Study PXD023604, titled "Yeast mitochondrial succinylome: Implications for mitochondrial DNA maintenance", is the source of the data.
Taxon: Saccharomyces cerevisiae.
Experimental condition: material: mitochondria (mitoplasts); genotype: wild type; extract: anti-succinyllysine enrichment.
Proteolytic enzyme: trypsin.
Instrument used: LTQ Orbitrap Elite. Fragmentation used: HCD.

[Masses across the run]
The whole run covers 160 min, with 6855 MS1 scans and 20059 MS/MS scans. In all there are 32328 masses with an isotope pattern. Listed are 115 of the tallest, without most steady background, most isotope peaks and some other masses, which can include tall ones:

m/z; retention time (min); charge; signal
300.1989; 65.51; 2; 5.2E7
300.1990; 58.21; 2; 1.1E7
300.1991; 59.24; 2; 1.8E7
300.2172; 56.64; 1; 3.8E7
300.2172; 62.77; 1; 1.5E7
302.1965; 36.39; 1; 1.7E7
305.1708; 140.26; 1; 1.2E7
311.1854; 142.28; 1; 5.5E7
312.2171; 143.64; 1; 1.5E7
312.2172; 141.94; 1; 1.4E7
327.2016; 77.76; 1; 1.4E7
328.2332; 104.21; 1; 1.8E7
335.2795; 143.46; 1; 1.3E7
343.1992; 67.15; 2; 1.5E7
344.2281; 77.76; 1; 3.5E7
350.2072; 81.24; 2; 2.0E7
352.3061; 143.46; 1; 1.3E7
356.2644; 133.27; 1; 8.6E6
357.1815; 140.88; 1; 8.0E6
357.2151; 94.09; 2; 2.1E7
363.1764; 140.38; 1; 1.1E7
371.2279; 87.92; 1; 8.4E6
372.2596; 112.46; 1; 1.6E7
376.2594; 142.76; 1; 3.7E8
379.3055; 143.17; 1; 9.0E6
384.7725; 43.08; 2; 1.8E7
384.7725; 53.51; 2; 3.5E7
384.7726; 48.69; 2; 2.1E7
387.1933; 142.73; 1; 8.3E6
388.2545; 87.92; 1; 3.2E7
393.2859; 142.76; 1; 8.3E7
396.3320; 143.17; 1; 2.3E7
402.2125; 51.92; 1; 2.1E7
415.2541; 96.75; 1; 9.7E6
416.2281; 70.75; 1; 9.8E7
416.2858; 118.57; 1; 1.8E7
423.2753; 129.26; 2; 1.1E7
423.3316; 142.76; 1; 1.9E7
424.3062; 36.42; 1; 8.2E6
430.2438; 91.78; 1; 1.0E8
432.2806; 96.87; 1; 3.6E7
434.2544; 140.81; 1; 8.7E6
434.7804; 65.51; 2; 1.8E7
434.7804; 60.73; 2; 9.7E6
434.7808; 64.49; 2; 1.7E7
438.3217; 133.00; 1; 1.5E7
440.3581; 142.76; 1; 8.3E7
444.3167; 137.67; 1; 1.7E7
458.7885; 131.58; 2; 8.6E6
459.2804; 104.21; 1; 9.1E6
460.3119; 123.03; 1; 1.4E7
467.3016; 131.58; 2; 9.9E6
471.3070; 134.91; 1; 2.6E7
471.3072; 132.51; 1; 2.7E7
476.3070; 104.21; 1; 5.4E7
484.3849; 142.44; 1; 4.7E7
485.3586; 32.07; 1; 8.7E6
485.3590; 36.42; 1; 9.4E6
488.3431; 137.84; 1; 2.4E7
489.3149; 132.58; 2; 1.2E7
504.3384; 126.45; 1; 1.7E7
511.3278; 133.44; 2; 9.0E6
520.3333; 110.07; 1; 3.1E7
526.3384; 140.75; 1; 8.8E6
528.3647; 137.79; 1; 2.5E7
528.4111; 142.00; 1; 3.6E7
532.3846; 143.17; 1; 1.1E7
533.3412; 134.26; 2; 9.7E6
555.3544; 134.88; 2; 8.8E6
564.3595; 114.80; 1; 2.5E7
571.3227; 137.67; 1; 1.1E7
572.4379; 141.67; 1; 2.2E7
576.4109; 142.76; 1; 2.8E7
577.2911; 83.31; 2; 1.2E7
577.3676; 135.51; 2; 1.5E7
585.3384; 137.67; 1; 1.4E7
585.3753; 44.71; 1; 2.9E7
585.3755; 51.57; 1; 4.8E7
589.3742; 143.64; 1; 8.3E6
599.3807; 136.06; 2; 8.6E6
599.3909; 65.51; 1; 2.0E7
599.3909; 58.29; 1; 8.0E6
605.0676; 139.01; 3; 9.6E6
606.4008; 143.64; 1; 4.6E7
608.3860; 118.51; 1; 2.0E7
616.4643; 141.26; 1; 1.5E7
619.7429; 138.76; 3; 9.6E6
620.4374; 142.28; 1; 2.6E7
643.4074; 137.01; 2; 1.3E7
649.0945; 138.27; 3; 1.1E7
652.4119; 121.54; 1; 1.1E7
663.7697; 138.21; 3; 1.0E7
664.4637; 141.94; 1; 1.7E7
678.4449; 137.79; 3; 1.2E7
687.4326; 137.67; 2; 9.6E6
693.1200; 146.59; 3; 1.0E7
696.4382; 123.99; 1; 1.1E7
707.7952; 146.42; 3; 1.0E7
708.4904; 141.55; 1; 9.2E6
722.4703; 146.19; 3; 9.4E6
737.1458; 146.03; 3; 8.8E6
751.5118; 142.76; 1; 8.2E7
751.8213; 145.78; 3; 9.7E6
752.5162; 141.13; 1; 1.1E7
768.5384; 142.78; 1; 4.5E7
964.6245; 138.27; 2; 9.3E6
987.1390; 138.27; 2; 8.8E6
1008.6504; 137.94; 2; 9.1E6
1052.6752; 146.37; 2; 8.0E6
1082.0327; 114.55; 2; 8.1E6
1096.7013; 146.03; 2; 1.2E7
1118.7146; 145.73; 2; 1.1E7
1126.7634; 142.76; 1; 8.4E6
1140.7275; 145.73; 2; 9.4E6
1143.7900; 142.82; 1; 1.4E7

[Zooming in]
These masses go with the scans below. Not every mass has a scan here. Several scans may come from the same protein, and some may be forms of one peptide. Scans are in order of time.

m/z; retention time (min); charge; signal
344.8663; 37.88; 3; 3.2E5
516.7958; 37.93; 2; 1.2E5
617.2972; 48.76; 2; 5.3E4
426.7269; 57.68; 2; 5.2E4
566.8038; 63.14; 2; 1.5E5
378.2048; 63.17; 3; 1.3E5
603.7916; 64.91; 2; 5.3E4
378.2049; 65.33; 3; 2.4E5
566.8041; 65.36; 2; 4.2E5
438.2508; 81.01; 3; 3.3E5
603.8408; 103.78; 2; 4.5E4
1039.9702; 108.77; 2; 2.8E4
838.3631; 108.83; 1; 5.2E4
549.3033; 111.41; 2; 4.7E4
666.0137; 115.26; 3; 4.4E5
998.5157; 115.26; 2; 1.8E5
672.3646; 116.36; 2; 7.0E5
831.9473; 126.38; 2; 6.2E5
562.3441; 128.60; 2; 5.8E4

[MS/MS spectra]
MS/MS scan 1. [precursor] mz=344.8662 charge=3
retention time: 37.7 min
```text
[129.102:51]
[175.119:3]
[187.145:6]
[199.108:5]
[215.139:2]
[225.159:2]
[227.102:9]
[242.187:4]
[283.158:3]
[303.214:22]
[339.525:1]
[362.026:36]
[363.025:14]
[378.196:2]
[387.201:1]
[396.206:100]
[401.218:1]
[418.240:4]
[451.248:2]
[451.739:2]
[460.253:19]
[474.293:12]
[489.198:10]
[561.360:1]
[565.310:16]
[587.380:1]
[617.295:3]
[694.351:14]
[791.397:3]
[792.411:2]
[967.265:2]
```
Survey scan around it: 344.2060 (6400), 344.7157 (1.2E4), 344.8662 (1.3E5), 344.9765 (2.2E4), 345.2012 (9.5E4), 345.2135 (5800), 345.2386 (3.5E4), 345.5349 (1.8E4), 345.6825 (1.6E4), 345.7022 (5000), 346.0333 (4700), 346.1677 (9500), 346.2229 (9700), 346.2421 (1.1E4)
Possible identities:
- LKPEFDKR: 0.99
Fragment ions:
| m/z | ion |
|---|---|
| 175.119 | y(1) |
| 199.108 | internal-PE-CO |
| 225.159 | b(2)-NH3 |
| 227.102 | internal-PE |
| 242.187 | b(2) |
| 283.158 | y(4)++ |
| 303.214 | y(2) |
| 387.201 | y(6)-H2O++ |
| 396.206 | y(6)++ |
| 401.218 | y(3)-NH3 |
| 418.240 | y(3) |
| 451.739 | y(7)-NH3++ |
| 460.253 | y(7)++ |
| 489.198 | internal-PEFD |
| 565.310 | y(4) |
| 617.295 | internal-PEFDK |
| 694.351 | y(5) |
| 791.397 | y(6) |

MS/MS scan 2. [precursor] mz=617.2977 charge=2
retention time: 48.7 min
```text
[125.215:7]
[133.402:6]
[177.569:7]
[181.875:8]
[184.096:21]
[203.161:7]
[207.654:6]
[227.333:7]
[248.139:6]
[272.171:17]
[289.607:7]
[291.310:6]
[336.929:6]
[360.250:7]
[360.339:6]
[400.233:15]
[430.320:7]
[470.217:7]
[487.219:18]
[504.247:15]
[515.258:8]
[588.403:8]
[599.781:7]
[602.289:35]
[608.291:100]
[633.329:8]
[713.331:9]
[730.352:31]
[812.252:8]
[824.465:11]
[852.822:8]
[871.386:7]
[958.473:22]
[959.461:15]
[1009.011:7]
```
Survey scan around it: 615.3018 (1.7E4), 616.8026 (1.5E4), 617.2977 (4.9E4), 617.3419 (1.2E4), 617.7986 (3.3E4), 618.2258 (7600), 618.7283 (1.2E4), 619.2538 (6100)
Possible identities:
- QFK[Succinyl]QSDQPR: 0.99
Fragment ions:
| m/z | ion |
|---|---|
| 248.139 | a(2) |
| 272.171 | y(2) |
| 400.233 | y(3) |
| 487.219 | b(3)-NH3 |
| 504.247 | b(3) |
| 515.258 | y(4) |
| 602.289 | y(5) |
| 608.291 | prec-H2O++ |
| 713.331 | y(6)-NH3 |
| 730.352 | y(6) |
| 958.473 | y(7) |

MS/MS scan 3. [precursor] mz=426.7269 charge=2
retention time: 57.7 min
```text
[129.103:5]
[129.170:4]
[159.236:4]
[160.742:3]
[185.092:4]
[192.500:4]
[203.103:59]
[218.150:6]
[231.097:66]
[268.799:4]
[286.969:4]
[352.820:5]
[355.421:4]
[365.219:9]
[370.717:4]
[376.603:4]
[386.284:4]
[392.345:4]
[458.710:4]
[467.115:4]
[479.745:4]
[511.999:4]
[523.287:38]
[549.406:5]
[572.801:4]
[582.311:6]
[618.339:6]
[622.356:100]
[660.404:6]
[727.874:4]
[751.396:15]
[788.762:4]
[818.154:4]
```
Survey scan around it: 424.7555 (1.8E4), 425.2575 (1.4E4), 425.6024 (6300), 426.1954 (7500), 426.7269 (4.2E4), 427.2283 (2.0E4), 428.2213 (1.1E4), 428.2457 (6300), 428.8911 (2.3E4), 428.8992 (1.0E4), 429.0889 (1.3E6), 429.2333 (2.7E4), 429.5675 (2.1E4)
Possible identities:
- TEVSAFAK: 0.99
Fragment ions:
| m/z | ion |
|---|---|
| 129.103 | y(1)-H2O |
| 203.103 | a(2) |
| 218.150 | y(2) |
| 231.097 | b(2) |
| 365.219 | y(3) |
| 523.287 | y(5) |
| 622.356 | y(6) |
| 751.396 | y(7) |

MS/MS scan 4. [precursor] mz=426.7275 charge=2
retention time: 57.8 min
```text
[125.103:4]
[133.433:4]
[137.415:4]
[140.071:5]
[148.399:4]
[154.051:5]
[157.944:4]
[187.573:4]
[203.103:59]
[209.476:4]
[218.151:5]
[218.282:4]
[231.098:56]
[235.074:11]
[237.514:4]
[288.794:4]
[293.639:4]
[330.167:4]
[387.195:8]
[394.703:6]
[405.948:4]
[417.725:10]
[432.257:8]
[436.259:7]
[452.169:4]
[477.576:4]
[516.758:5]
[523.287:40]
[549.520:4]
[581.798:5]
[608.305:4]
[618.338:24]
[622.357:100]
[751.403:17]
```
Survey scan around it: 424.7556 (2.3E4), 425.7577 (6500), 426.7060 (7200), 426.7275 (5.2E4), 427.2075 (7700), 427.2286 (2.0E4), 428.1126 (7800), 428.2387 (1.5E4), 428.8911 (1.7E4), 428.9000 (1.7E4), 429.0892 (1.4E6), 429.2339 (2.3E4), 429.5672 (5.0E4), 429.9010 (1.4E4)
Same precursor as scan 3 and at about the same time. The peaks in common include scan 3's b(2), y(2), y(5), y(6) and y(7).
Possible identities:
- TEVSAFAK: 0.99
Fragment ions:
| m/z | ion |
|---|---|
| 203.103 | a(2) |
| 218.151 | y(2) |
| 231.098 | b(2) |
| 330.167 | b(3) |
| 417.725 | prec-H2O++ |
| 436.259 | y(4) |
| 523.287 | y(5) |
| 622.357 | y(6) |
| 751.403 | y(7) |

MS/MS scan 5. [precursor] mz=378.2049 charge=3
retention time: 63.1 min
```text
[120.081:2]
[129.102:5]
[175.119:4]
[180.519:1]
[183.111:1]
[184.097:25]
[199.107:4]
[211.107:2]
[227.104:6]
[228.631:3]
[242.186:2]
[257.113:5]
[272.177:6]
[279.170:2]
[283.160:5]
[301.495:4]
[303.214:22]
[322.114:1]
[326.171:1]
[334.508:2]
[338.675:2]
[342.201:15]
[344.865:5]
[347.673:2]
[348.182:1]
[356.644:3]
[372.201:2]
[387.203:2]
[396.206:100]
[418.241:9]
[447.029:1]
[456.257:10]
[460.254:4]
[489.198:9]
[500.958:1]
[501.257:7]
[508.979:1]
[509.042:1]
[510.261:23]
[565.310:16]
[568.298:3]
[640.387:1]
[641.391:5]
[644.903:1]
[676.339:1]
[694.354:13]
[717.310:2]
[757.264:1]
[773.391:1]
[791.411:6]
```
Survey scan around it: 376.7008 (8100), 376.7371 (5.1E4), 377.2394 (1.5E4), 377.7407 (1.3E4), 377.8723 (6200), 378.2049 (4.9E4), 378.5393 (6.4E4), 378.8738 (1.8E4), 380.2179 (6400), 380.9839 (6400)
Against scan 1, this peptide measures about 100.02 Da heavier. Shared peaks include that scan's y(1), y(2), y(3), y(4), y(4)++, y(5), y(6) and y(6)++. Moved by the same mass, divided by the ion's charge: that scan's b(2) to 342.201, y(7)++ to 510.261.
Possible identities:
- LK[Succinyl]PEFDKR: 0.99
Fragment ions:
| m/z | ion |
|---|---|
| 120.081 | F immonium |
| 175.119 | y(1) |
| 199.107 | internal-PE-CO |
| 227.104 | internal-PE |
| 283.160 | y(4)++ |
| 303.214 | y(2) |
| 326.171 | internal-K[Succinyl]P |
| 338.675 | y(5)-H2O++ |
| 342.201 | b(2) |
| 372.201 | prec-H2O+++ |
| 387.203 | y(6)-H2O++ |
| 396.206 | y(6)++ |
| 418.241 | y(3) |
| 489.198 | internal-PEFD |
| 501.257 | y(7)-H2O++ |
| 510.261 | y(7)++ |
| 565.310 | y(4) |
| 568.298 | b(4) |
| 676.339 | y(5)-H2O |
| 694.354 | y(5) |
| 773.391 | y(6)-H2O |
| 791.411 | y(6) |

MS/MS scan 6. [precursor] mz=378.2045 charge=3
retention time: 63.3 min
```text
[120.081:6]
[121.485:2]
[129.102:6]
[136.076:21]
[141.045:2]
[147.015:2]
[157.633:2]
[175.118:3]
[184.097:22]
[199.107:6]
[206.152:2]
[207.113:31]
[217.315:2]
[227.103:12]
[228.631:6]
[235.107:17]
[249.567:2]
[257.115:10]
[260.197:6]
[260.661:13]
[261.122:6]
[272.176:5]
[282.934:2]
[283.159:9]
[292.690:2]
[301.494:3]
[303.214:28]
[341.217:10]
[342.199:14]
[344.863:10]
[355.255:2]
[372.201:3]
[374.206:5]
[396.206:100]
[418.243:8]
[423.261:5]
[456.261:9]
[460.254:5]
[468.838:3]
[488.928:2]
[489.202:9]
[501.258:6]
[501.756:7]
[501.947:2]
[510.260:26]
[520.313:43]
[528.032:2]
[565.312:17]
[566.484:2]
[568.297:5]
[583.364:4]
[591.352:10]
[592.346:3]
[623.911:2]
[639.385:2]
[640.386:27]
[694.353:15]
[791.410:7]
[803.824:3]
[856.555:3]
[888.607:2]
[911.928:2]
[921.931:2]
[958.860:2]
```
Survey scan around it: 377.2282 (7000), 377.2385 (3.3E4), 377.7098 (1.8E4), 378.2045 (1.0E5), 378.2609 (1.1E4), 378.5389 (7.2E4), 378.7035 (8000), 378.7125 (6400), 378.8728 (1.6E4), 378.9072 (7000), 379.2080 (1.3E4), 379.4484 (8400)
The same precursor as scan 5 and at about the same time. The peaks in common include that scan's y(2), y(3), y(4), y(4)++, y(5), y(6), y(6)++ and y(7)++.
Possible identities:
- LK[Succinyl]PEFDKR: 0.99
Fragment ions:
| m/z | ion |
|---|---|
| 120.081 | F immonium |
| 175.118 | y(1) |
| 199.107 | internal-PE-CO |
| 227.103 | internal-PE |
| 283.159 | y(4)++ |
| 303.214 | y(2) |
| 342.199 | b(2) |
| 372.201 | prec-H2O+++ |
| 396.206 | y(6)++ |
| 418.243 | y(3) |
| 489.202 | internal-PEFD |
| 501.258 | y(7)-H2O++ |
| 501.756 | y(7)-NH3++ |
| 510.260 | y(7)++ |
| 565.312 | y(4) |
| 568.297 | b(4) |
| 694.353 | y(5) |
| 791.410 | y(6) |

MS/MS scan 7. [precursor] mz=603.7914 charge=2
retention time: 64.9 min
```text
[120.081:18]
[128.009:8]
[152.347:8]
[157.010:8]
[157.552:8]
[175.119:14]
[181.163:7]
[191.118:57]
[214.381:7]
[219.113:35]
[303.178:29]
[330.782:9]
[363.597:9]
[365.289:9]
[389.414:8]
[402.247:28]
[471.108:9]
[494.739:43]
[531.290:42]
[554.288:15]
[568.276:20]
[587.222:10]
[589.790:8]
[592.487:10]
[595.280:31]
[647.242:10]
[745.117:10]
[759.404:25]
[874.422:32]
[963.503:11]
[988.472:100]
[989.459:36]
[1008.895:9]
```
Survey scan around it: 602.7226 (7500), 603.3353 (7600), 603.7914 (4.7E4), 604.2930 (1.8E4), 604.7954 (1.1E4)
Possible identities:
- AFNDK[Succinyl]EVQR: 0.99
Fragment ions:
| m/z | ion |
|---|---|
| 120.081 | F immonium |
| 175.119 | y(1) |
| 191.118 | a(2) |
| 219.113 | b(2) |
| 303.178 | y(2) |
| 402.247 | y(3) |
| 494.739 | y(7)++ |
| 531.290 | y(4) |
| 568.276 | y(8)++ |
| 595.280 | prec-NH3++ |
| 759.404 | y(5) |
| 874.422 | y(6) |
| 988.472 | y(7) |

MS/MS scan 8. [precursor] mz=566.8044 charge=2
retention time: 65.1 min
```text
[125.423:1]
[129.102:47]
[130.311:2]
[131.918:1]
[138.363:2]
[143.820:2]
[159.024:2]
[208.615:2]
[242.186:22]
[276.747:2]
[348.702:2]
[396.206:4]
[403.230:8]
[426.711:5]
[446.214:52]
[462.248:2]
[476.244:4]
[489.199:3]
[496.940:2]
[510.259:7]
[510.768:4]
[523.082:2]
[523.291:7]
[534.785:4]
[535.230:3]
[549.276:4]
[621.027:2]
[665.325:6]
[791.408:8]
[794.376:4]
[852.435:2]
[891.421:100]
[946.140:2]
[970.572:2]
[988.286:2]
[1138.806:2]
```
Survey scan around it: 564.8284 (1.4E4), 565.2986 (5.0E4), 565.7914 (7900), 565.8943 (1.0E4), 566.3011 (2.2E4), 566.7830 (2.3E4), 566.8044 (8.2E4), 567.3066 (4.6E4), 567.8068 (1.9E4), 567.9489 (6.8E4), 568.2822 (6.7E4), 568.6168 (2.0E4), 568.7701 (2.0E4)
Against scan 1, the neutral mass is about 100.02 Da heavier. Recurring here: that scan's b(2). Moved by the same mass, divided by the ion's charge: that scan's y(2) to 403.230, y(4) to 665.325, y(6) to 891.421, y(6)++ to 446.214, y(7)++ to 510.259.
Possible identities:
- LKPEFDK[Succinyl]R: 0.98
Fragment ions:
| m/z | ion |
|---|---|
| 242.186 | b(2) |
| 403.230 | y(2) |
| 446.214 | y(6)++ |
| 489.199 | internal-PEFD |
| 510.259 | y(7)++ |
| 665.325 | y(4) |
| 891.421 | y(6) |

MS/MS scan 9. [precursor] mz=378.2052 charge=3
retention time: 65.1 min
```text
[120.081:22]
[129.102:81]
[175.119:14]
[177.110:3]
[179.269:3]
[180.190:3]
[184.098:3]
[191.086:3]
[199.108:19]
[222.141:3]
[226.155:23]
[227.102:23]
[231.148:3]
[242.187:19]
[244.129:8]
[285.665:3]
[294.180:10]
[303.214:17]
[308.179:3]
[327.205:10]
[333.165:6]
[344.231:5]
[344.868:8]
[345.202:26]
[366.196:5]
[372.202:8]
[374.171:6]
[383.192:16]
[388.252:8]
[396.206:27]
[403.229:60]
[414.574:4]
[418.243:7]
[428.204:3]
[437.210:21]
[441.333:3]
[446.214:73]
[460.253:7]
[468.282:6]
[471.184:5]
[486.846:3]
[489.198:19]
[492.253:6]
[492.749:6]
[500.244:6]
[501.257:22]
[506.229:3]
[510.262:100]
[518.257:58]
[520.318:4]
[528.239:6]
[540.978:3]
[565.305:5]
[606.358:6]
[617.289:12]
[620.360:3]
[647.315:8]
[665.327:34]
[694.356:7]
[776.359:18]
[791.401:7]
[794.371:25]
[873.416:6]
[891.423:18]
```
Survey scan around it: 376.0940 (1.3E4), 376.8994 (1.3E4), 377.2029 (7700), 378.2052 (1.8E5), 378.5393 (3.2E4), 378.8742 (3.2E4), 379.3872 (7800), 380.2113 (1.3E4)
Same neutral mass as scan 8, in a different charge state and at about the same time. Shared peaks include scan 8's b(2), y(2), y(4), y(6), y(6)++ and y(7)++.
Possible identities:
- LKPEFDK[Succinyl]R: 0.99
Fragment ions:
| m/z | ion |
|---|---|
| 120.081 | F immonium |
| 175.119 | y(1) |
| 199.108 | internal-PE-CO |
| 226.155 | internal-KP |
| 227.102 | internal-PE |
| 242.187 | b(2) |
| 308.179 | b(5)++ |
| 333.165 | y(4)++ |
| 372.202 | prec-H2O+++ |
| 374.171 | internal-PEF |
| 403.229 | y(2) |
| 437.210 | y(6)-H2O++ |
| 446.214 | y(6)++ |
| 468.282 | b(4) |
| 489.198 | internal-PEFD |
| 500.244 | y(3)-H2O |
| 501.257 | y(7)-H2O++ |
| 510.262 | y(7)++ |
| 518.257 | y(3) |
| 647.315 | y(4)-H2O |
| 665.327 | y(4) |
| 776.359 | y(5)-H2O |
| 794.371 | y(5) |
| 873.416 | y(6)-H2O |
| 891.423 | y(6) |

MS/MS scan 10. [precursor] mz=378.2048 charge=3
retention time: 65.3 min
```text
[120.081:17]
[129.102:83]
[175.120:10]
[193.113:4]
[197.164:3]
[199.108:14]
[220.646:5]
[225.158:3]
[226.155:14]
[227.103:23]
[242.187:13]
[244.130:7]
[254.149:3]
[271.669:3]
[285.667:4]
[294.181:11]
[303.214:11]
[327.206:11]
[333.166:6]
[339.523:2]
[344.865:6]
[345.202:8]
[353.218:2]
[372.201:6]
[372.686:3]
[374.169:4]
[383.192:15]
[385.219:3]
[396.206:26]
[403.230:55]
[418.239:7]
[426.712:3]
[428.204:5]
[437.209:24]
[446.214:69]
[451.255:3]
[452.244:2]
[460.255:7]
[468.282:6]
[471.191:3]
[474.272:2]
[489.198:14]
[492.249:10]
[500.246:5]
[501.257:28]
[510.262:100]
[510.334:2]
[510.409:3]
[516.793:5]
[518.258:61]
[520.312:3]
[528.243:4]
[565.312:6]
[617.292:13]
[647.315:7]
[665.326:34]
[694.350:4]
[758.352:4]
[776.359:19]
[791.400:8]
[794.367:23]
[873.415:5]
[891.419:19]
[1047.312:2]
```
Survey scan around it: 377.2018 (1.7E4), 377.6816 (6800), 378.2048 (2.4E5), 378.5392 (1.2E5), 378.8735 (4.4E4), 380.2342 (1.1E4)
Same precursor as scan 9 and at about the same time. The peaks in common include scan 9's y(2), y(3), y(4), y(4)++, y(5), y(6), y(6)++ and y(7)++.
Possible identities:
- LKPEFDK[Succinyl]R: 0.99
Fragment ions:
| m/z | ion |
|---|---|
| 120.081 | F immonium |
| 175.120 | y(1) |
| 199.108 | internal-PE-CO |
| 225.158 | b(2)-NH3 |
| 226.155 | internal-KP |
| 227.103 | internal-PE |
| 242.187 | b(2) |
| 333.166 | y(4)++ |
| 372.201 | prec-H2O+++ |
| 374.169 | internal-PEF |
| 385.219 | y(2)-H2O |
| 403.230 | y(2) |
| 437.209 | y(6)-H2O++ |
| 446.214 | y(6)++ |
| 451.255 | b(4)-NH3 |
| 468.282 | b(4) |
| 489.198 | internal-PEFD |
| 500.246 | y(3)-H2O |
| 501.257 | y(7)-H2O++ |
| 510.262 | y(7)++ |
| 518.258 | y(3) |
| 647.315 | y(4)-H2O |
| 665.326 | y(4) |
| 776.359 | y(5)-H2O |
| 794.367 | y(5) |
| 873.415 | y(6)-H2O |
| 891.419 | y(6) |

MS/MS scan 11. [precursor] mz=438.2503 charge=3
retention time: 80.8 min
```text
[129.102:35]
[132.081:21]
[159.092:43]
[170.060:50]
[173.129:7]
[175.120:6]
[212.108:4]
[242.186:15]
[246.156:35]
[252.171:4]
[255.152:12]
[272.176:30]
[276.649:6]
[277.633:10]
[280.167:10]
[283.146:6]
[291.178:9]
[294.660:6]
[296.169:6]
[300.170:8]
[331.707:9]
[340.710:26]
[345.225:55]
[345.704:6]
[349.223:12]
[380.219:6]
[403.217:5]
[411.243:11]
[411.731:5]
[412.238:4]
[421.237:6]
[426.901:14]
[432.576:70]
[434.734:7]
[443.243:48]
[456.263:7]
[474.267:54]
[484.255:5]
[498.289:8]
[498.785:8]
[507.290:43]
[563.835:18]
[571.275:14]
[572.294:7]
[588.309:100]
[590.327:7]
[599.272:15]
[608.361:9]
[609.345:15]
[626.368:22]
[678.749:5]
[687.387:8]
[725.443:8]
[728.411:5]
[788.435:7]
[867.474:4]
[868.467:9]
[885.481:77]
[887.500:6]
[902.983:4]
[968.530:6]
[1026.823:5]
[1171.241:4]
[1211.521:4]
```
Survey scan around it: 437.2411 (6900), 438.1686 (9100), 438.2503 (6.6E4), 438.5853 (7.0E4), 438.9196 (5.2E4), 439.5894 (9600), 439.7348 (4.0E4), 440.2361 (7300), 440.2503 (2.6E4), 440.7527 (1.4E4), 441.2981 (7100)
Possible identities: none found

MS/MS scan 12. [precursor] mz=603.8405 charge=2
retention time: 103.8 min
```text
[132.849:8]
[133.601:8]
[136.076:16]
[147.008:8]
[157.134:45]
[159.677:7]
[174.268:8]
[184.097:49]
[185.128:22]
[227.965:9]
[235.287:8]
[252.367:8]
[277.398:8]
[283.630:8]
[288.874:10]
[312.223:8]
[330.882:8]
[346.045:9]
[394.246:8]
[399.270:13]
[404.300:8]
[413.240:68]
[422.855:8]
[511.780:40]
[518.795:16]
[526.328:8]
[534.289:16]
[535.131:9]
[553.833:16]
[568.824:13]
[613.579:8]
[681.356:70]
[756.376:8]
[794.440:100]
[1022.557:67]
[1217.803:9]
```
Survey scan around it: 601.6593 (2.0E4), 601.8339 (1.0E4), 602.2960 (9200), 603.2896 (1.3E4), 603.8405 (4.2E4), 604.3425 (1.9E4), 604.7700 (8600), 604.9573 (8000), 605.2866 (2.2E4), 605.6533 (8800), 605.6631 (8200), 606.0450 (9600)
Possible identities:
- ALK[Succinyl]LFQSATK: 0.90
Fragment ions:
| m/z | ion |
|---|---|
| 157.134 | a(2) |
| 185.128 | b(2) |
| 413.240 | b(3) |
| 511.780 | y(8)++ |
| 526.328 | b(4) |
| 534.289 | y(5) |
| 681.356 | y(6) |
| 794.440 | y(7) |
| 1022.557 | y(8) |

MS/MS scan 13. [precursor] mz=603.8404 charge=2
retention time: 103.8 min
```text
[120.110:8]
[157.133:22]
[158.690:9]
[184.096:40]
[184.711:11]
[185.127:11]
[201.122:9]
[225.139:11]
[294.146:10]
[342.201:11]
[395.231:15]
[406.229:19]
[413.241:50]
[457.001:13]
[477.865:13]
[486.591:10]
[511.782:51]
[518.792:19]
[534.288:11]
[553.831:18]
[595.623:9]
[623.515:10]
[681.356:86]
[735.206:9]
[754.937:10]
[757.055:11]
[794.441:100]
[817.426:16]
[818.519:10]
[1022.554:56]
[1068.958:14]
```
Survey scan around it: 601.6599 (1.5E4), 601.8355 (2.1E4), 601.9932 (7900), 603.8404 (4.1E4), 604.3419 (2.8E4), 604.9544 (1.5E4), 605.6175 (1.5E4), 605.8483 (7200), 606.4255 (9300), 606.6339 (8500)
The same precursor as scan 12 and at about the same time. The peaks in common include that scan's b(2), b(3), y(5), y(6), y(7), y(8) and y(8)++.
Possible identities:
- ALK[Succinyl]LFQSATK: 0.99
Fragment ions:
| m/z | ion |
|---|---|
| 157.133 | a(2) |
| 185.127 | b(2) |
| 342.201 | internal-LK[Succinyl] |
| 395.231 | b(3)-H2O |
| 406.229 | y(4) |
| 413.241 | b(3) |
| 511.782 | y(8)++ |
| 534.288 | y(5) |
| 681.356 | y(6) |
| 794.441 | y(7) |
| 1022.554 | y(8) |

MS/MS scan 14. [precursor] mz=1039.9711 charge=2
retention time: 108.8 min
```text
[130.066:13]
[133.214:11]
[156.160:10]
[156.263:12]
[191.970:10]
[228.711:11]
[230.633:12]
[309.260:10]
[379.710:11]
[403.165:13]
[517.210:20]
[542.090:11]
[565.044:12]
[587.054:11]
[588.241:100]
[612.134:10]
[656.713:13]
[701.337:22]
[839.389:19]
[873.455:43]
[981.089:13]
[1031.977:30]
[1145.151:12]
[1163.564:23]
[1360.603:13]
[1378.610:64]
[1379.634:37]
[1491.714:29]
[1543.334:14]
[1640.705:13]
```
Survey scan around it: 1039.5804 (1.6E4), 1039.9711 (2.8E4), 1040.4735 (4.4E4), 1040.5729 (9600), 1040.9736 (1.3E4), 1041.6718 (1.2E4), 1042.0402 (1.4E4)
Possible identities:
- [Gln->pyro-Glu]-QYQNALSESSDPYDTHLK: 0.90
Fragment ions:
| m/z | ion |
|---|---|
| 403.165 | b(3) |
| 517.210 | b(4) |
| 701.337 | b(6) |
| 873.455 | y(7) |
| 1491.714 | y(13) |

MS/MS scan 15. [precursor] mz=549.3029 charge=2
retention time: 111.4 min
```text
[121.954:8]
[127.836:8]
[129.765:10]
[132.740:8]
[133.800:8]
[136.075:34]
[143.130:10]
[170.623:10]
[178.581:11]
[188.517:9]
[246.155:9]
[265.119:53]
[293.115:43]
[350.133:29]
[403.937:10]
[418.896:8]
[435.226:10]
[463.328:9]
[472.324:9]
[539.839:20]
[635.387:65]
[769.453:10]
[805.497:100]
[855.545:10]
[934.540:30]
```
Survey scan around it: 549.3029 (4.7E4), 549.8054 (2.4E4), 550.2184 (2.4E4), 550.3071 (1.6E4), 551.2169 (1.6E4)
Possible identities:
- YEGIYLIAR: 0.99
Fragment ions:
| m/z | ion |
|---|---|
| 136.075 | Y immonium |
| 246.155 | y(2) |
| 265.119 | a(2) |
| 293.115 | b(2) |
| 350.133 | b(3) |
| 472.324 | y(4) |
| 635.387 | y(5) |
| 805.497 | y(7) |
| 934.540 | y(8) |

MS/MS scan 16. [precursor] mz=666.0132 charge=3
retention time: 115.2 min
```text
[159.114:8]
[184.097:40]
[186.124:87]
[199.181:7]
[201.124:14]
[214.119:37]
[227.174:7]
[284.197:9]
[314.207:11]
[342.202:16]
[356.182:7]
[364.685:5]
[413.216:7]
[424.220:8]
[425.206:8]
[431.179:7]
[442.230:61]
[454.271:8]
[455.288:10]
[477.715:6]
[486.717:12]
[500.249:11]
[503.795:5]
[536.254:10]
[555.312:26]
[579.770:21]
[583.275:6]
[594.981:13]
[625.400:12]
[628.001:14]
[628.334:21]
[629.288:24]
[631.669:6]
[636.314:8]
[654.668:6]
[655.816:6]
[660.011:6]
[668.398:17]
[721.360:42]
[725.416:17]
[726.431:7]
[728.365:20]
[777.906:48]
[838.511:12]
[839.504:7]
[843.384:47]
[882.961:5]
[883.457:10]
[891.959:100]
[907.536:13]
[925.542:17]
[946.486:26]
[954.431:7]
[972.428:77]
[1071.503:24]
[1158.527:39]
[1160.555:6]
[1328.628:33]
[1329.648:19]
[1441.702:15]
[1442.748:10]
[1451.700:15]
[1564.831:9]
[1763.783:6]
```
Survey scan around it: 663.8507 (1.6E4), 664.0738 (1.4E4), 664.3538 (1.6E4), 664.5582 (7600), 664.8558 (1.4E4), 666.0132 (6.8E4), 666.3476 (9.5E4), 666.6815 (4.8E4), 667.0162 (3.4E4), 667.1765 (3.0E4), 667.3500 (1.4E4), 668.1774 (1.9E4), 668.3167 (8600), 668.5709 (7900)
Possible identities:
- NVK[Succinyl]LIGLSVEDVESHEK: 0.99
Fragment ions:
| m/z | ion |
|---|---|
| 186.124 | a(2) |
| 199.181 | internal-LI-CO |
| 201.124 | internal-LS |
| 214.119 | b(2) |
| 227.174 | internal-LI |
| 284.197 | internal-LIG |
| 314.207 | internal-K[Succinyl]L-CO |
| 342.202 | internal-K[Succinyl]L |
| 364.685 | y(6)++ |
| 413.216 | y(3) |
| 424.220 | b(3)-H2O |
| 425.206 | b(3)-NH3 |
| 431.179 | internal-SVED |
| 442.230 | b(3) |
| 454.271 | b(8)-H2O++ |
| 455.288 | internal-K[Succinyl]LI |
| 477.715 | y(8)-H2O++ |
| 486.717 | y(8)++ |
| 500.249 | y(4) |
| 503.795 | b(9)-H2O++ |
| 536.254 | y(9)++ |
| 555.312 | b(4) |
| 579.770 | y(10)++ |
| 628.001 | y(16)+++ |
| 628.334 | y(16)+++ M+1 |
| 629.288 | y(5) |
| 636.314 | y(11)++ |
| 655.816 | y(12)-H2O++ |
| 660.011 | prec-H2O+++ |
| 668.398 | b(5) |
| 721.360 | y(13)++ |
| 725.416 | b(6) |
| 728.365 | y(6) |
| 777.906 | y(14)++ |
| 838.511 | b(7) |
| 843.384 | y(7) |
| 882.961 | y(15)-H2O++ |
| 883.457 | y(15)-NH3++ |
| 891.959 | y(15)++ |
| 907.536 | b(8)-H2O |
| 925.542 | b(8) |
| 954.431 | y(8)-H2O |
| 972.428 | y(8) |
| 1071.503 | y(9) |
| 1158.527 | y(10) |
| 1328.628 | y(12) |
| 1441.702 | y(13) |

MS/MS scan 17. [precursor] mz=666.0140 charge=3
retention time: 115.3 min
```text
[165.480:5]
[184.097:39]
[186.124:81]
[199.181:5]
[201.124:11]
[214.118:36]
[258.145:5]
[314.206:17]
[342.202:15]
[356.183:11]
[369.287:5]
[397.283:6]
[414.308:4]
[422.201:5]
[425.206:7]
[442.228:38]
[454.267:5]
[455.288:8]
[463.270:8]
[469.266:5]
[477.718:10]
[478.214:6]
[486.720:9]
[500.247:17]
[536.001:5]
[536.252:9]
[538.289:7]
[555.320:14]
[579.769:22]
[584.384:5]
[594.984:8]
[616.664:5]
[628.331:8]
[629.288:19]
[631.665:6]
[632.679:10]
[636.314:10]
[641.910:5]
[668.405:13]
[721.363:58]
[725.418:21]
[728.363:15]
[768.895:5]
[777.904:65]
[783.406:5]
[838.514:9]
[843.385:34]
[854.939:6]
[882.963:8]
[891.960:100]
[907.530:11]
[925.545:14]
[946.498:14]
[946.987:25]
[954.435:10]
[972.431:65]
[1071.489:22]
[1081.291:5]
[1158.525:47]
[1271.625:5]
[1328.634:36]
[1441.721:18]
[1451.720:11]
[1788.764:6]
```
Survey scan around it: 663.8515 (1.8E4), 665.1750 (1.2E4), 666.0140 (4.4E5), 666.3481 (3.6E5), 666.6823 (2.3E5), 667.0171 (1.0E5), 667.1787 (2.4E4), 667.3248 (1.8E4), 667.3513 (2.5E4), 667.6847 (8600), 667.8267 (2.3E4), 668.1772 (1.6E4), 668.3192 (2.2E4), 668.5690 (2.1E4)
The same precursor as scan 16 and at about the same time. Shared peaks include that scan's y(10), y(10)++, y(11)++, y(12), y(13), y(13)++, y(14)++ and y(15)++.
Possible identities:
- NVK[Succinyl]LIGLSVEDVESHEK: 0.99
Fragment ions:
| m/z | ion |
|---|---|
| 186.124 | a(2) |
| 201.124 | internal-LS |
| 214.118 | b(2) |
| 258.145 | y(2)-H2O |
| 314.206 | internal-K[Succinyl]L-CO |
| 342.202 | internal-K[Succinyl]L |
| 397.283 | internal-LIGL |
| 422.201 | y(7)++ |
| 425.206 | b(3)-NH3 |
| 442.228 | b(3) |
| 454.267 | b(8)-H2O++ |
| 455.288 | internal-K[Succinyl]LI |
| 463.270 | b(8)++ |
| 477.718 | y(8)-H2O++ |
| 486.720 | y(8)++ |
| 500.247 | y(4) |
| 536.252 | y(9)++ |
| 538.289 | b(4)-NH3 |
| 555.320 | b(4) |
| 579.769 | y(10)++ |
| 629.288 | y(5) |
| 636.314 | y(11)++ |
| 668.405 | b(5) |
| 721.363 | y(13)++ |
| 725.418 | b(6) |
| 728.363 | y(6) |
| 768.895 | y(14)-H2O++ |
| 777.904 | y(14)++ |
| 783.406 | b(14)-H2O++ |
| 838.514 | b(7) |
| 843.385 | y(7) |
| 882.963 | y(15)-H2O++ |
| 891.960 | y(15)++ |
| 907.530 | b(8)-H2O |
| 925.545 | b(8) |
| 954.435 | y(8)-H2O |
| 972.431 | y(8) |
| 1071.489 | y(9) |
| 1158.525 | y(10) |
| 1271.625 | y(11) |
| 1328.634 | y(12) |
| 1441.721 | y(13) |

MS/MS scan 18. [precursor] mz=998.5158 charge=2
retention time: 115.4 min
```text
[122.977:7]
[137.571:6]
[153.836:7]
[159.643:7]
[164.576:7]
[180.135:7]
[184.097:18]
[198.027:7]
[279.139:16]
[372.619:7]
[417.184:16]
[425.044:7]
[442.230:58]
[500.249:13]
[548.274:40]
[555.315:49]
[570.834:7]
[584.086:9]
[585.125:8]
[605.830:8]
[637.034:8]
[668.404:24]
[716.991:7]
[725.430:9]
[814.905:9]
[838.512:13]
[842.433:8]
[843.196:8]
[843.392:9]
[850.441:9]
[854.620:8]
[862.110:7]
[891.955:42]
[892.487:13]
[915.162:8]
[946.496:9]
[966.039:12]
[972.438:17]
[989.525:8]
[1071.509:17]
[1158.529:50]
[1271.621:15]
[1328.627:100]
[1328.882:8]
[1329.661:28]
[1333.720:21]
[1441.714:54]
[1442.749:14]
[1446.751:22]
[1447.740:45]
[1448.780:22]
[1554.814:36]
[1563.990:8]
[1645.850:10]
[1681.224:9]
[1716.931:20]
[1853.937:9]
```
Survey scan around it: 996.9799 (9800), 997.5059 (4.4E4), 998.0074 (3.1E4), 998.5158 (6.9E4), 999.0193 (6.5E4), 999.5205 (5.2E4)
The same neutral mass as scan 16, in a different charge state and at about the same time. Shared peaks include that scan's y(4), y(7), y(8), y(9), y(10), y(12), y(13) and y(15)++.
Possible identities:
- NVK[Succinyl]LIGLSVEDVESHEK: 0.99
Fragment ions:
| m/z | ion |
|---|---|
| 442.230 | b(3) |
| 500.249 | y(4) |
| 555.315 | b(4) |
| 668.404 | b(5) |
| 725.430 | b(6) |
| 838.512 | b(7) |
| 843.392 | y(7) |
| 891.955 | y(15)++ |
| 972.438 | y(8) |
| 989.525 | prec-H2O++ |
| 1071.509 | y(9) |
| 1158.529 | y(10) |
| 1271.621 | y(11) |
| 1328.627 | y(12) |
| 1441.714 | y(13) |
| 1554.814 | y(14) |

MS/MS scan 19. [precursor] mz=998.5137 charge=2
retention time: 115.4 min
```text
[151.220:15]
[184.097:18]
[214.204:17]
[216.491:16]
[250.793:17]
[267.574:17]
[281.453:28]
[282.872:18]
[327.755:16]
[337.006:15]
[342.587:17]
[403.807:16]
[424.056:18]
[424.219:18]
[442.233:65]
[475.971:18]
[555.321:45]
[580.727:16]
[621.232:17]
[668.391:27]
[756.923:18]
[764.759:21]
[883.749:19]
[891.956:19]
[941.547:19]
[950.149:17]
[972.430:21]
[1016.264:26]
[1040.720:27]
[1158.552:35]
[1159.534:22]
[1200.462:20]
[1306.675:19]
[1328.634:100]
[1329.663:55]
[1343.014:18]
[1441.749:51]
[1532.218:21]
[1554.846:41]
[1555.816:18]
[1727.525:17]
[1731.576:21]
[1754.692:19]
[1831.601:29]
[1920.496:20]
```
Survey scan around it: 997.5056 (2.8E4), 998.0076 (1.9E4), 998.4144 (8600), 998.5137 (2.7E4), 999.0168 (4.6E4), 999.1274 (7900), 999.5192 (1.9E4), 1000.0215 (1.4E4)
Same precursor as scan 18 and at about the same time. The peaks in common include that scan's b(3), b(4), b(5), y(8), y(12) and y(15)++.
Possible identities:
- NVK[Succinyl]LIGLSVEDVESHEK: 0.90
Fragment ions:
| m/z | ion |
|---|---|
| 424.219 | b(3)-H2O |
| 442.233 | b(3) |
| 555.321 | b(4) |
| 668.391 | b(5) |
| 891.956 | y(15)++ |
| 972.430 | y(8) |
| 1328.634 | y(12) |

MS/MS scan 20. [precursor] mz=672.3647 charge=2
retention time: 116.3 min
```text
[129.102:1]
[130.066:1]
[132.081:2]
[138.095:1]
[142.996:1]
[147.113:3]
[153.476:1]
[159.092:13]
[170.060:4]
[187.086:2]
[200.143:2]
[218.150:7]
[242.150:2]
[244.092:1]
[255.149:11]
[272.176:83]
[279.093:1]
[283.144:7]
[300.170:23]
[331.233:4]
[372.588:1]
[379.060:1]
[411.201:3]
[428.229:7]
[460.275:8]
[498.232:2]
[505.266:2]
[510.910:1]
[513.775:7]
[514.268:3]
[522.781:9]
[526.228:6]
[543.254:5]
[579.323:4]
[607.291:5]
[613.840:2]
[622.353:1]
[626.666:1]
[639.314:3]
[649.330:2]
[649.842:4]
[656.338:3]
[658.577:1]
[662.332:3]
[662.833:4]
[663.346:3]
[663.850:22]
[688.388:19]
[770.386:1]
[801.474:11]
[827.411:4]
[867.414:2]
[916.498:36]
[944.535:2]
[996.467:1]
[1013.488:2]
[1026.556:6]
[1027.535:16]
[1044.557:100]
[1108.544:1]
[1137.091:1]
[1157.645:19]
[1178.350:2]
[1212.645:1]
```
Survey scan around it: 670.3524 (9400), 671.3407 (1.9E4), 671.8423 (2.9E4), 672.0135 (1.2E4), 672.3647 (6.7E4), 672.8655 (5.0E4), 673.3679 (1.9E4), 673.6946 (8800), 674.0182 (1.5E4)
Possible identities:
- WIQDIK[Succinyl]EIAK: 0.99
Fragment ions:
| m/z | ion |
|---|---|
| 129.102 | y(1)-H2O |
| 147.113 | y(1) |
| 159.092 | W immonium |
| 218.150 | y(2) |
| 242.150 | internal-IQ |
| 244.092 | internal-QD |
| 272.176 | a(2) |
| 300.170 | b(2) |
| 331.233 | y(3) |
| 411.201 | b(3)-NH3 |
| 428.229 | b(3) |
| 460.275 | y(4) |
| 513.775 | y(8)-H2O++ |
| 514.268 | y(8)-NH3++ |
| 522.781 | y(8)++ |
| 526.228 | b(4)-NH3 |
| 543.254 | b(4) |
| 579.323 | y(9)++ |
| 639.314 | b(5)-NH3 |
| 656.338 | b(5) |
| 663.850 | prec-NH3++ |
| 688.388 | y(5) |
| 801.474 | y(6) |
| 867.414 | b(6)-NH3 |
| 916.498 | y(7) |
| 996.467 | b(7)-NH3 |
| 1013.488 | b(7) |
| 1026.556 | y(8)-H2O |
| 1027.535 | y(8)-NH3 |
| 1044.557 | y(8) |
| 1157.645 | y(9) |

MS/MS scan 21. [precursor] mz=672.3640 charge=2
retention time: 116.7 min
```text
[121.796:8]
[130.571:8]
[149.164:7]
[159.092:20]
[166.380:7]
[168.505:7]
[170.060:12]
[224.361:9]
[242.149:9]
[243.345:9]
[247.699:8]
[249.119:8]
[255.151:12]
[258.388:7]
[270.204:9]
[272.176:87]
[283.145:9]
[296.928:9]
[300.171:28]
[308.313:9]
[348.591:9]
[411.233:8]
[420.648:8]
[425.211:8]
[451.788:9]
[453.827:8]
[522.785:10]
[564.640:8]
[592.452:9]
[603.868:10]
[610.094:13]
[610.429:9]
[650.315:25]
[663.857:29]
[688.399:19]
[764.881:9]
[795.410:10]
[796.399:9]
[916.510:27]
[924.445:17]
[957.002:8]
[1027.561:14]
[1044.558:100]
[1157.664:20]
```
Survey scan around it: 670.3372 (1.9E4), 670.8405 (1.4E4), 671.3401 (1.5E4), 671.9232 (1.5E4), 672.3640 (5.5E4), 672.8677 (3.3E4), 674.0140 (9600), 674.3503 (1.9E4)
Same precursor as scan 20 and at about the same time. A modification may sit on another residue here, which would move the fragments between the two sites. The peaks in common include scan 20's b(2), y(5), y(7), y(8), y(8)++ and y(9).
Possible identities:
- WIQDIKEIAK[Succinyl]: 0.70
- WIQDIK[Succinyl]EIAK: 0.15
Fragment ions, assuming the first:
| m/z | ion |
|---|---|
| 159.092 | W immonium |
| 272.176 | a(2) |
| 300.171 | b(2) |
| 522.785 | y(8)++ |
| 663.857 | prec-NH3++ |
| 688.399 | y(5) |
| 916.510 | y(7) |
| 1044.558 | y(8) |
| 1157.664 | y(9) |

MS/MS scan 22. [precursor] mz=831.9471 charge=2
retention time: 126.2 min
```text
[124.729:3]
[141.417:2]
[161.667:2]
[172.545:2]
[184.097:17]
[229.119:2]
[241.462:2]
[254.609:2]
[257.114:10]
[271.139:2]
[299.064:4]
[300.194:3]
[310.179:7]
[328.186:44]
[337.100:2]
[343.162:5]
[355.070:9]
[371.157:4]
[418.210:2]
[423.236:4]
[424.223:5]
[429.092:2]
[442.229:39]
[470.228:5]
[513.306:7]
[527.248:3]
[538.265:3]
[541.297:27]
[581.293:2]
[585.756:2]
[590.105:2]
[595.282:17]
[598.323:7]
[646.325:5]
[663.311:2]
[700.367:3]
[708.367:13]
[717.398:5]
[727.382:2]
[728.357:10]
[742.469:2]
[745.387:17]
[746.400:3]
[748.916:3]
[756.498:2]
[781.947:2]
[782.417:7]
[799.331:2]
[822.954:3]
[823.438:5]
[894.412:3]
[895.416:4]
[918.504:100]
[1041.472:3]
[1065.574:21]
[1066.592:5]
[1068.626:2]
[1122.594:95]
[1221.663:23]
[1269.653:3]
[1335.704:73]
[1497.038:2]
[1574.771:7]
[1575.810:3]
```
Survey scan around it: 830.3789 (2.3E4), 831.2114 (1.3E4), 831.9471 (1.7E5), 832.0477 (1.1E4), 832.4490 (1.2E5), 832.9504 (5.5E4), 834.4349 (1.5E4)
Possible identities:
- VK[Succinyl]NVGFPIIGDTFR: 0.99
Fragment ions:
| m/z | ion |
|---|---|
| 271.139 | internal-NVG |
| 300.194 | a(2) |
| 310.179 | b(2)-H2O |
| 328.186 | b(2) |
| 343.162 | internal-K[Succinyl]N |
| 418.210 | internal-NVGF |
| 423.236 | y(3) |
| 424.223 | b(3)-H2O |
| 442.229 | b(3) |
| 513.306 | a(4) |
| 538.265 | y(4) |
| 541.297 | b(4) |
| 581.293 | b(5)-NH3 |
| 595.282 | y(5) |
| 598.323 | b(5) |
| 708.367 | y(6) |
| 717.398 | a(6) |
| 727.382 | b(6)-H2O |
| 728.357 | b(6)-NH3 |
| 745.387 | b(6) |
| 782.417 | y(13)++ |
| 823.438 | prec-NH3++ |
| 918.504 | y(8) |
| 1065.574 | y(9) |
| 1122.594 | y(10) |
| 1221.663 | y(11) |
| 1335.704 | y(12) |

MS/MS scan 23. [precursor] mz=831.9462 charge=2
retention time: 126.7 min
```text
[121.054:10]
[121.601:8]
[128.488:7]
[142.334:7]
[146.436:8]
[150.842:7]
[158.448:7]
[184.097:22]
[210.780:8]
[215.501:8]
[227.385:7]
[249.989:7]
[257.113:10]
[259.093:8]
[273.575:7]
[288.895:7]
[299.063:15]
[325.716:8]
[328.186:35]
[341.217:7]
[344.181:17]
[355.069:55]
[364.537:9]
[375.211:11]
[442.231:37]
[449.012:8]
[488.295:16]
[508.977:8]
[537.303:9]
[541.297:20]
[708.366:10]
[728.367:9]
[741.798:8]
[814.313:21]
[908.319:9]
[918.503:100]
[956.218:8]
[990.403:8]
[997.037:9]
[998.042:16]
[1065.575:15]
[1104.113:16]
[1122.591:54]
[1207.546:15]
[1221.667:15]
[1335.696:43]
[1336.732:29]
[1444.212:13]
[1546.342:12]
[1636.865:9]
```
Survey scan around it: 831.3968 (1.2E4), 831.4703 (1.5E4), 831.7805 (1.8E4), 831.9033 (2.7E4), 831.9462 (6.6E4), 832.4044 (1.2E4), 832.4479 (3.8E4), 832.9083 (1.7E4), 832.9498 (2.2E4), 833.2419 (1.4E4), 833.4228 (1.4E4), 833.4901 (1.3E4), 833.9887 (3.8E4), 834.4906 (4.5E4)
The same precursor as scan 22 and at about the same time. Recurring here: that scan's b(3), b(4), y(6), y(8), y(9), y(10), y(11) and y(12).
Possible identities:
- VK[Succinyl]NVGFPIIGDTFR: 0.90
Fragment ions:
| m/z | ion |
|---|---|
| 328.186 | b(2) |
| 442.231 | b(3) |
| 541.297 | b(4) |
| 708.366 | y(6) |
| 728.367 | b(6)-NH3 |
| 918.503 | y(8) |
| 1065.575 | y(9) |
| 1122.591 | y(10) |
| 1221.667 | y(11) |
| 1335.696 | y(12) |

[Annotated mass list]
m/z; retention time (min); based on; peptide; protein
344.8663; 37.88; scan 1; LKPEFDKR; PRX1
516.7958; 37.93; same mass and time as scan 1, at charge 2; LKPEFDKR; PRX1
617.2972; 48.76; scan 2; QFK[Succinyl]QSDQPR; PRX1
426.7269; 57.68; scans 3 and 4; TEVSAFAK; PRX1
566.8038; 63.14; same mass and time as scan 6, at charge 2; LK[Succinyl]PEFDKR; PRX1
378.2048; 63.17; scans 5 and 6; LK[Succinyl]PEFDKR; PRX1
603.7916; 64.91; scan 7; AFNDK[Succinyl]EVQR; SSQ1
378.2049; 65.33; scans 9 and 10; LKPEFDK[Succinyl]R; PRX1
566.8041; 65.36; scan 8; LKPEFDK[Succinyl]R; PRX1
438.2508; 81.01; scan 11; not assigned; -
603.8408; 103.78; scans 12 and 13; ALK[Succinyl]LFQSATK; SSQ1
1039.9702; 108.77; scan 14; [Gln->pyro-Glu]-QYQNALSESSDPYDTHLK; MRP13
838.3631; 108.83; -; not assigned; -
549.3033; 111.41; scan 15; YEGIYLIAR; MRP13
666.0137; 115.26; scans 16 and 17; NVK[Succinyl]LIGLSVEDVESHEK; PRX1
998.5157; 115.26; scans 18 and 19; NVK[Succinyl]LIGLSVEDVESHEK; PRX1
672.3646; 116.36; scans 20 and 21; WIQDIK[Succinyl]EIAK; PRX1
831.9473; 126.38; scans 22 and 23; VK[Succinyl]NVGFPIIGDTFR; PRX1
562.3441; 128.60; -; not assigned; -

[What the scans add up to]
- Scans 1, 2, 3, 4, 5, 6, 8, 9, 10, 16, 17, 18, 19, 20, 21, 22 and 23: 6 peptides of Peroxiredoxin PRX1, mitochondrial (PRX1, P34227). These scans cover residues 40-48 and 93-149 of its 261 residues.
- Scans 7, 12 and 13: 2 peptides of Iron-sulfur cluster biogenesis chaperone, mitochondrial (SSQ1, Q05931). These scans cover residues 114-122 and 641-650 of its 657 residues.
- Scans 14 and 15: 2 peptides of Small ribosomal subunit protein mS27 (MRP13, P12686). These scans cover residues 274-282 and 303-320 of its 339 residues.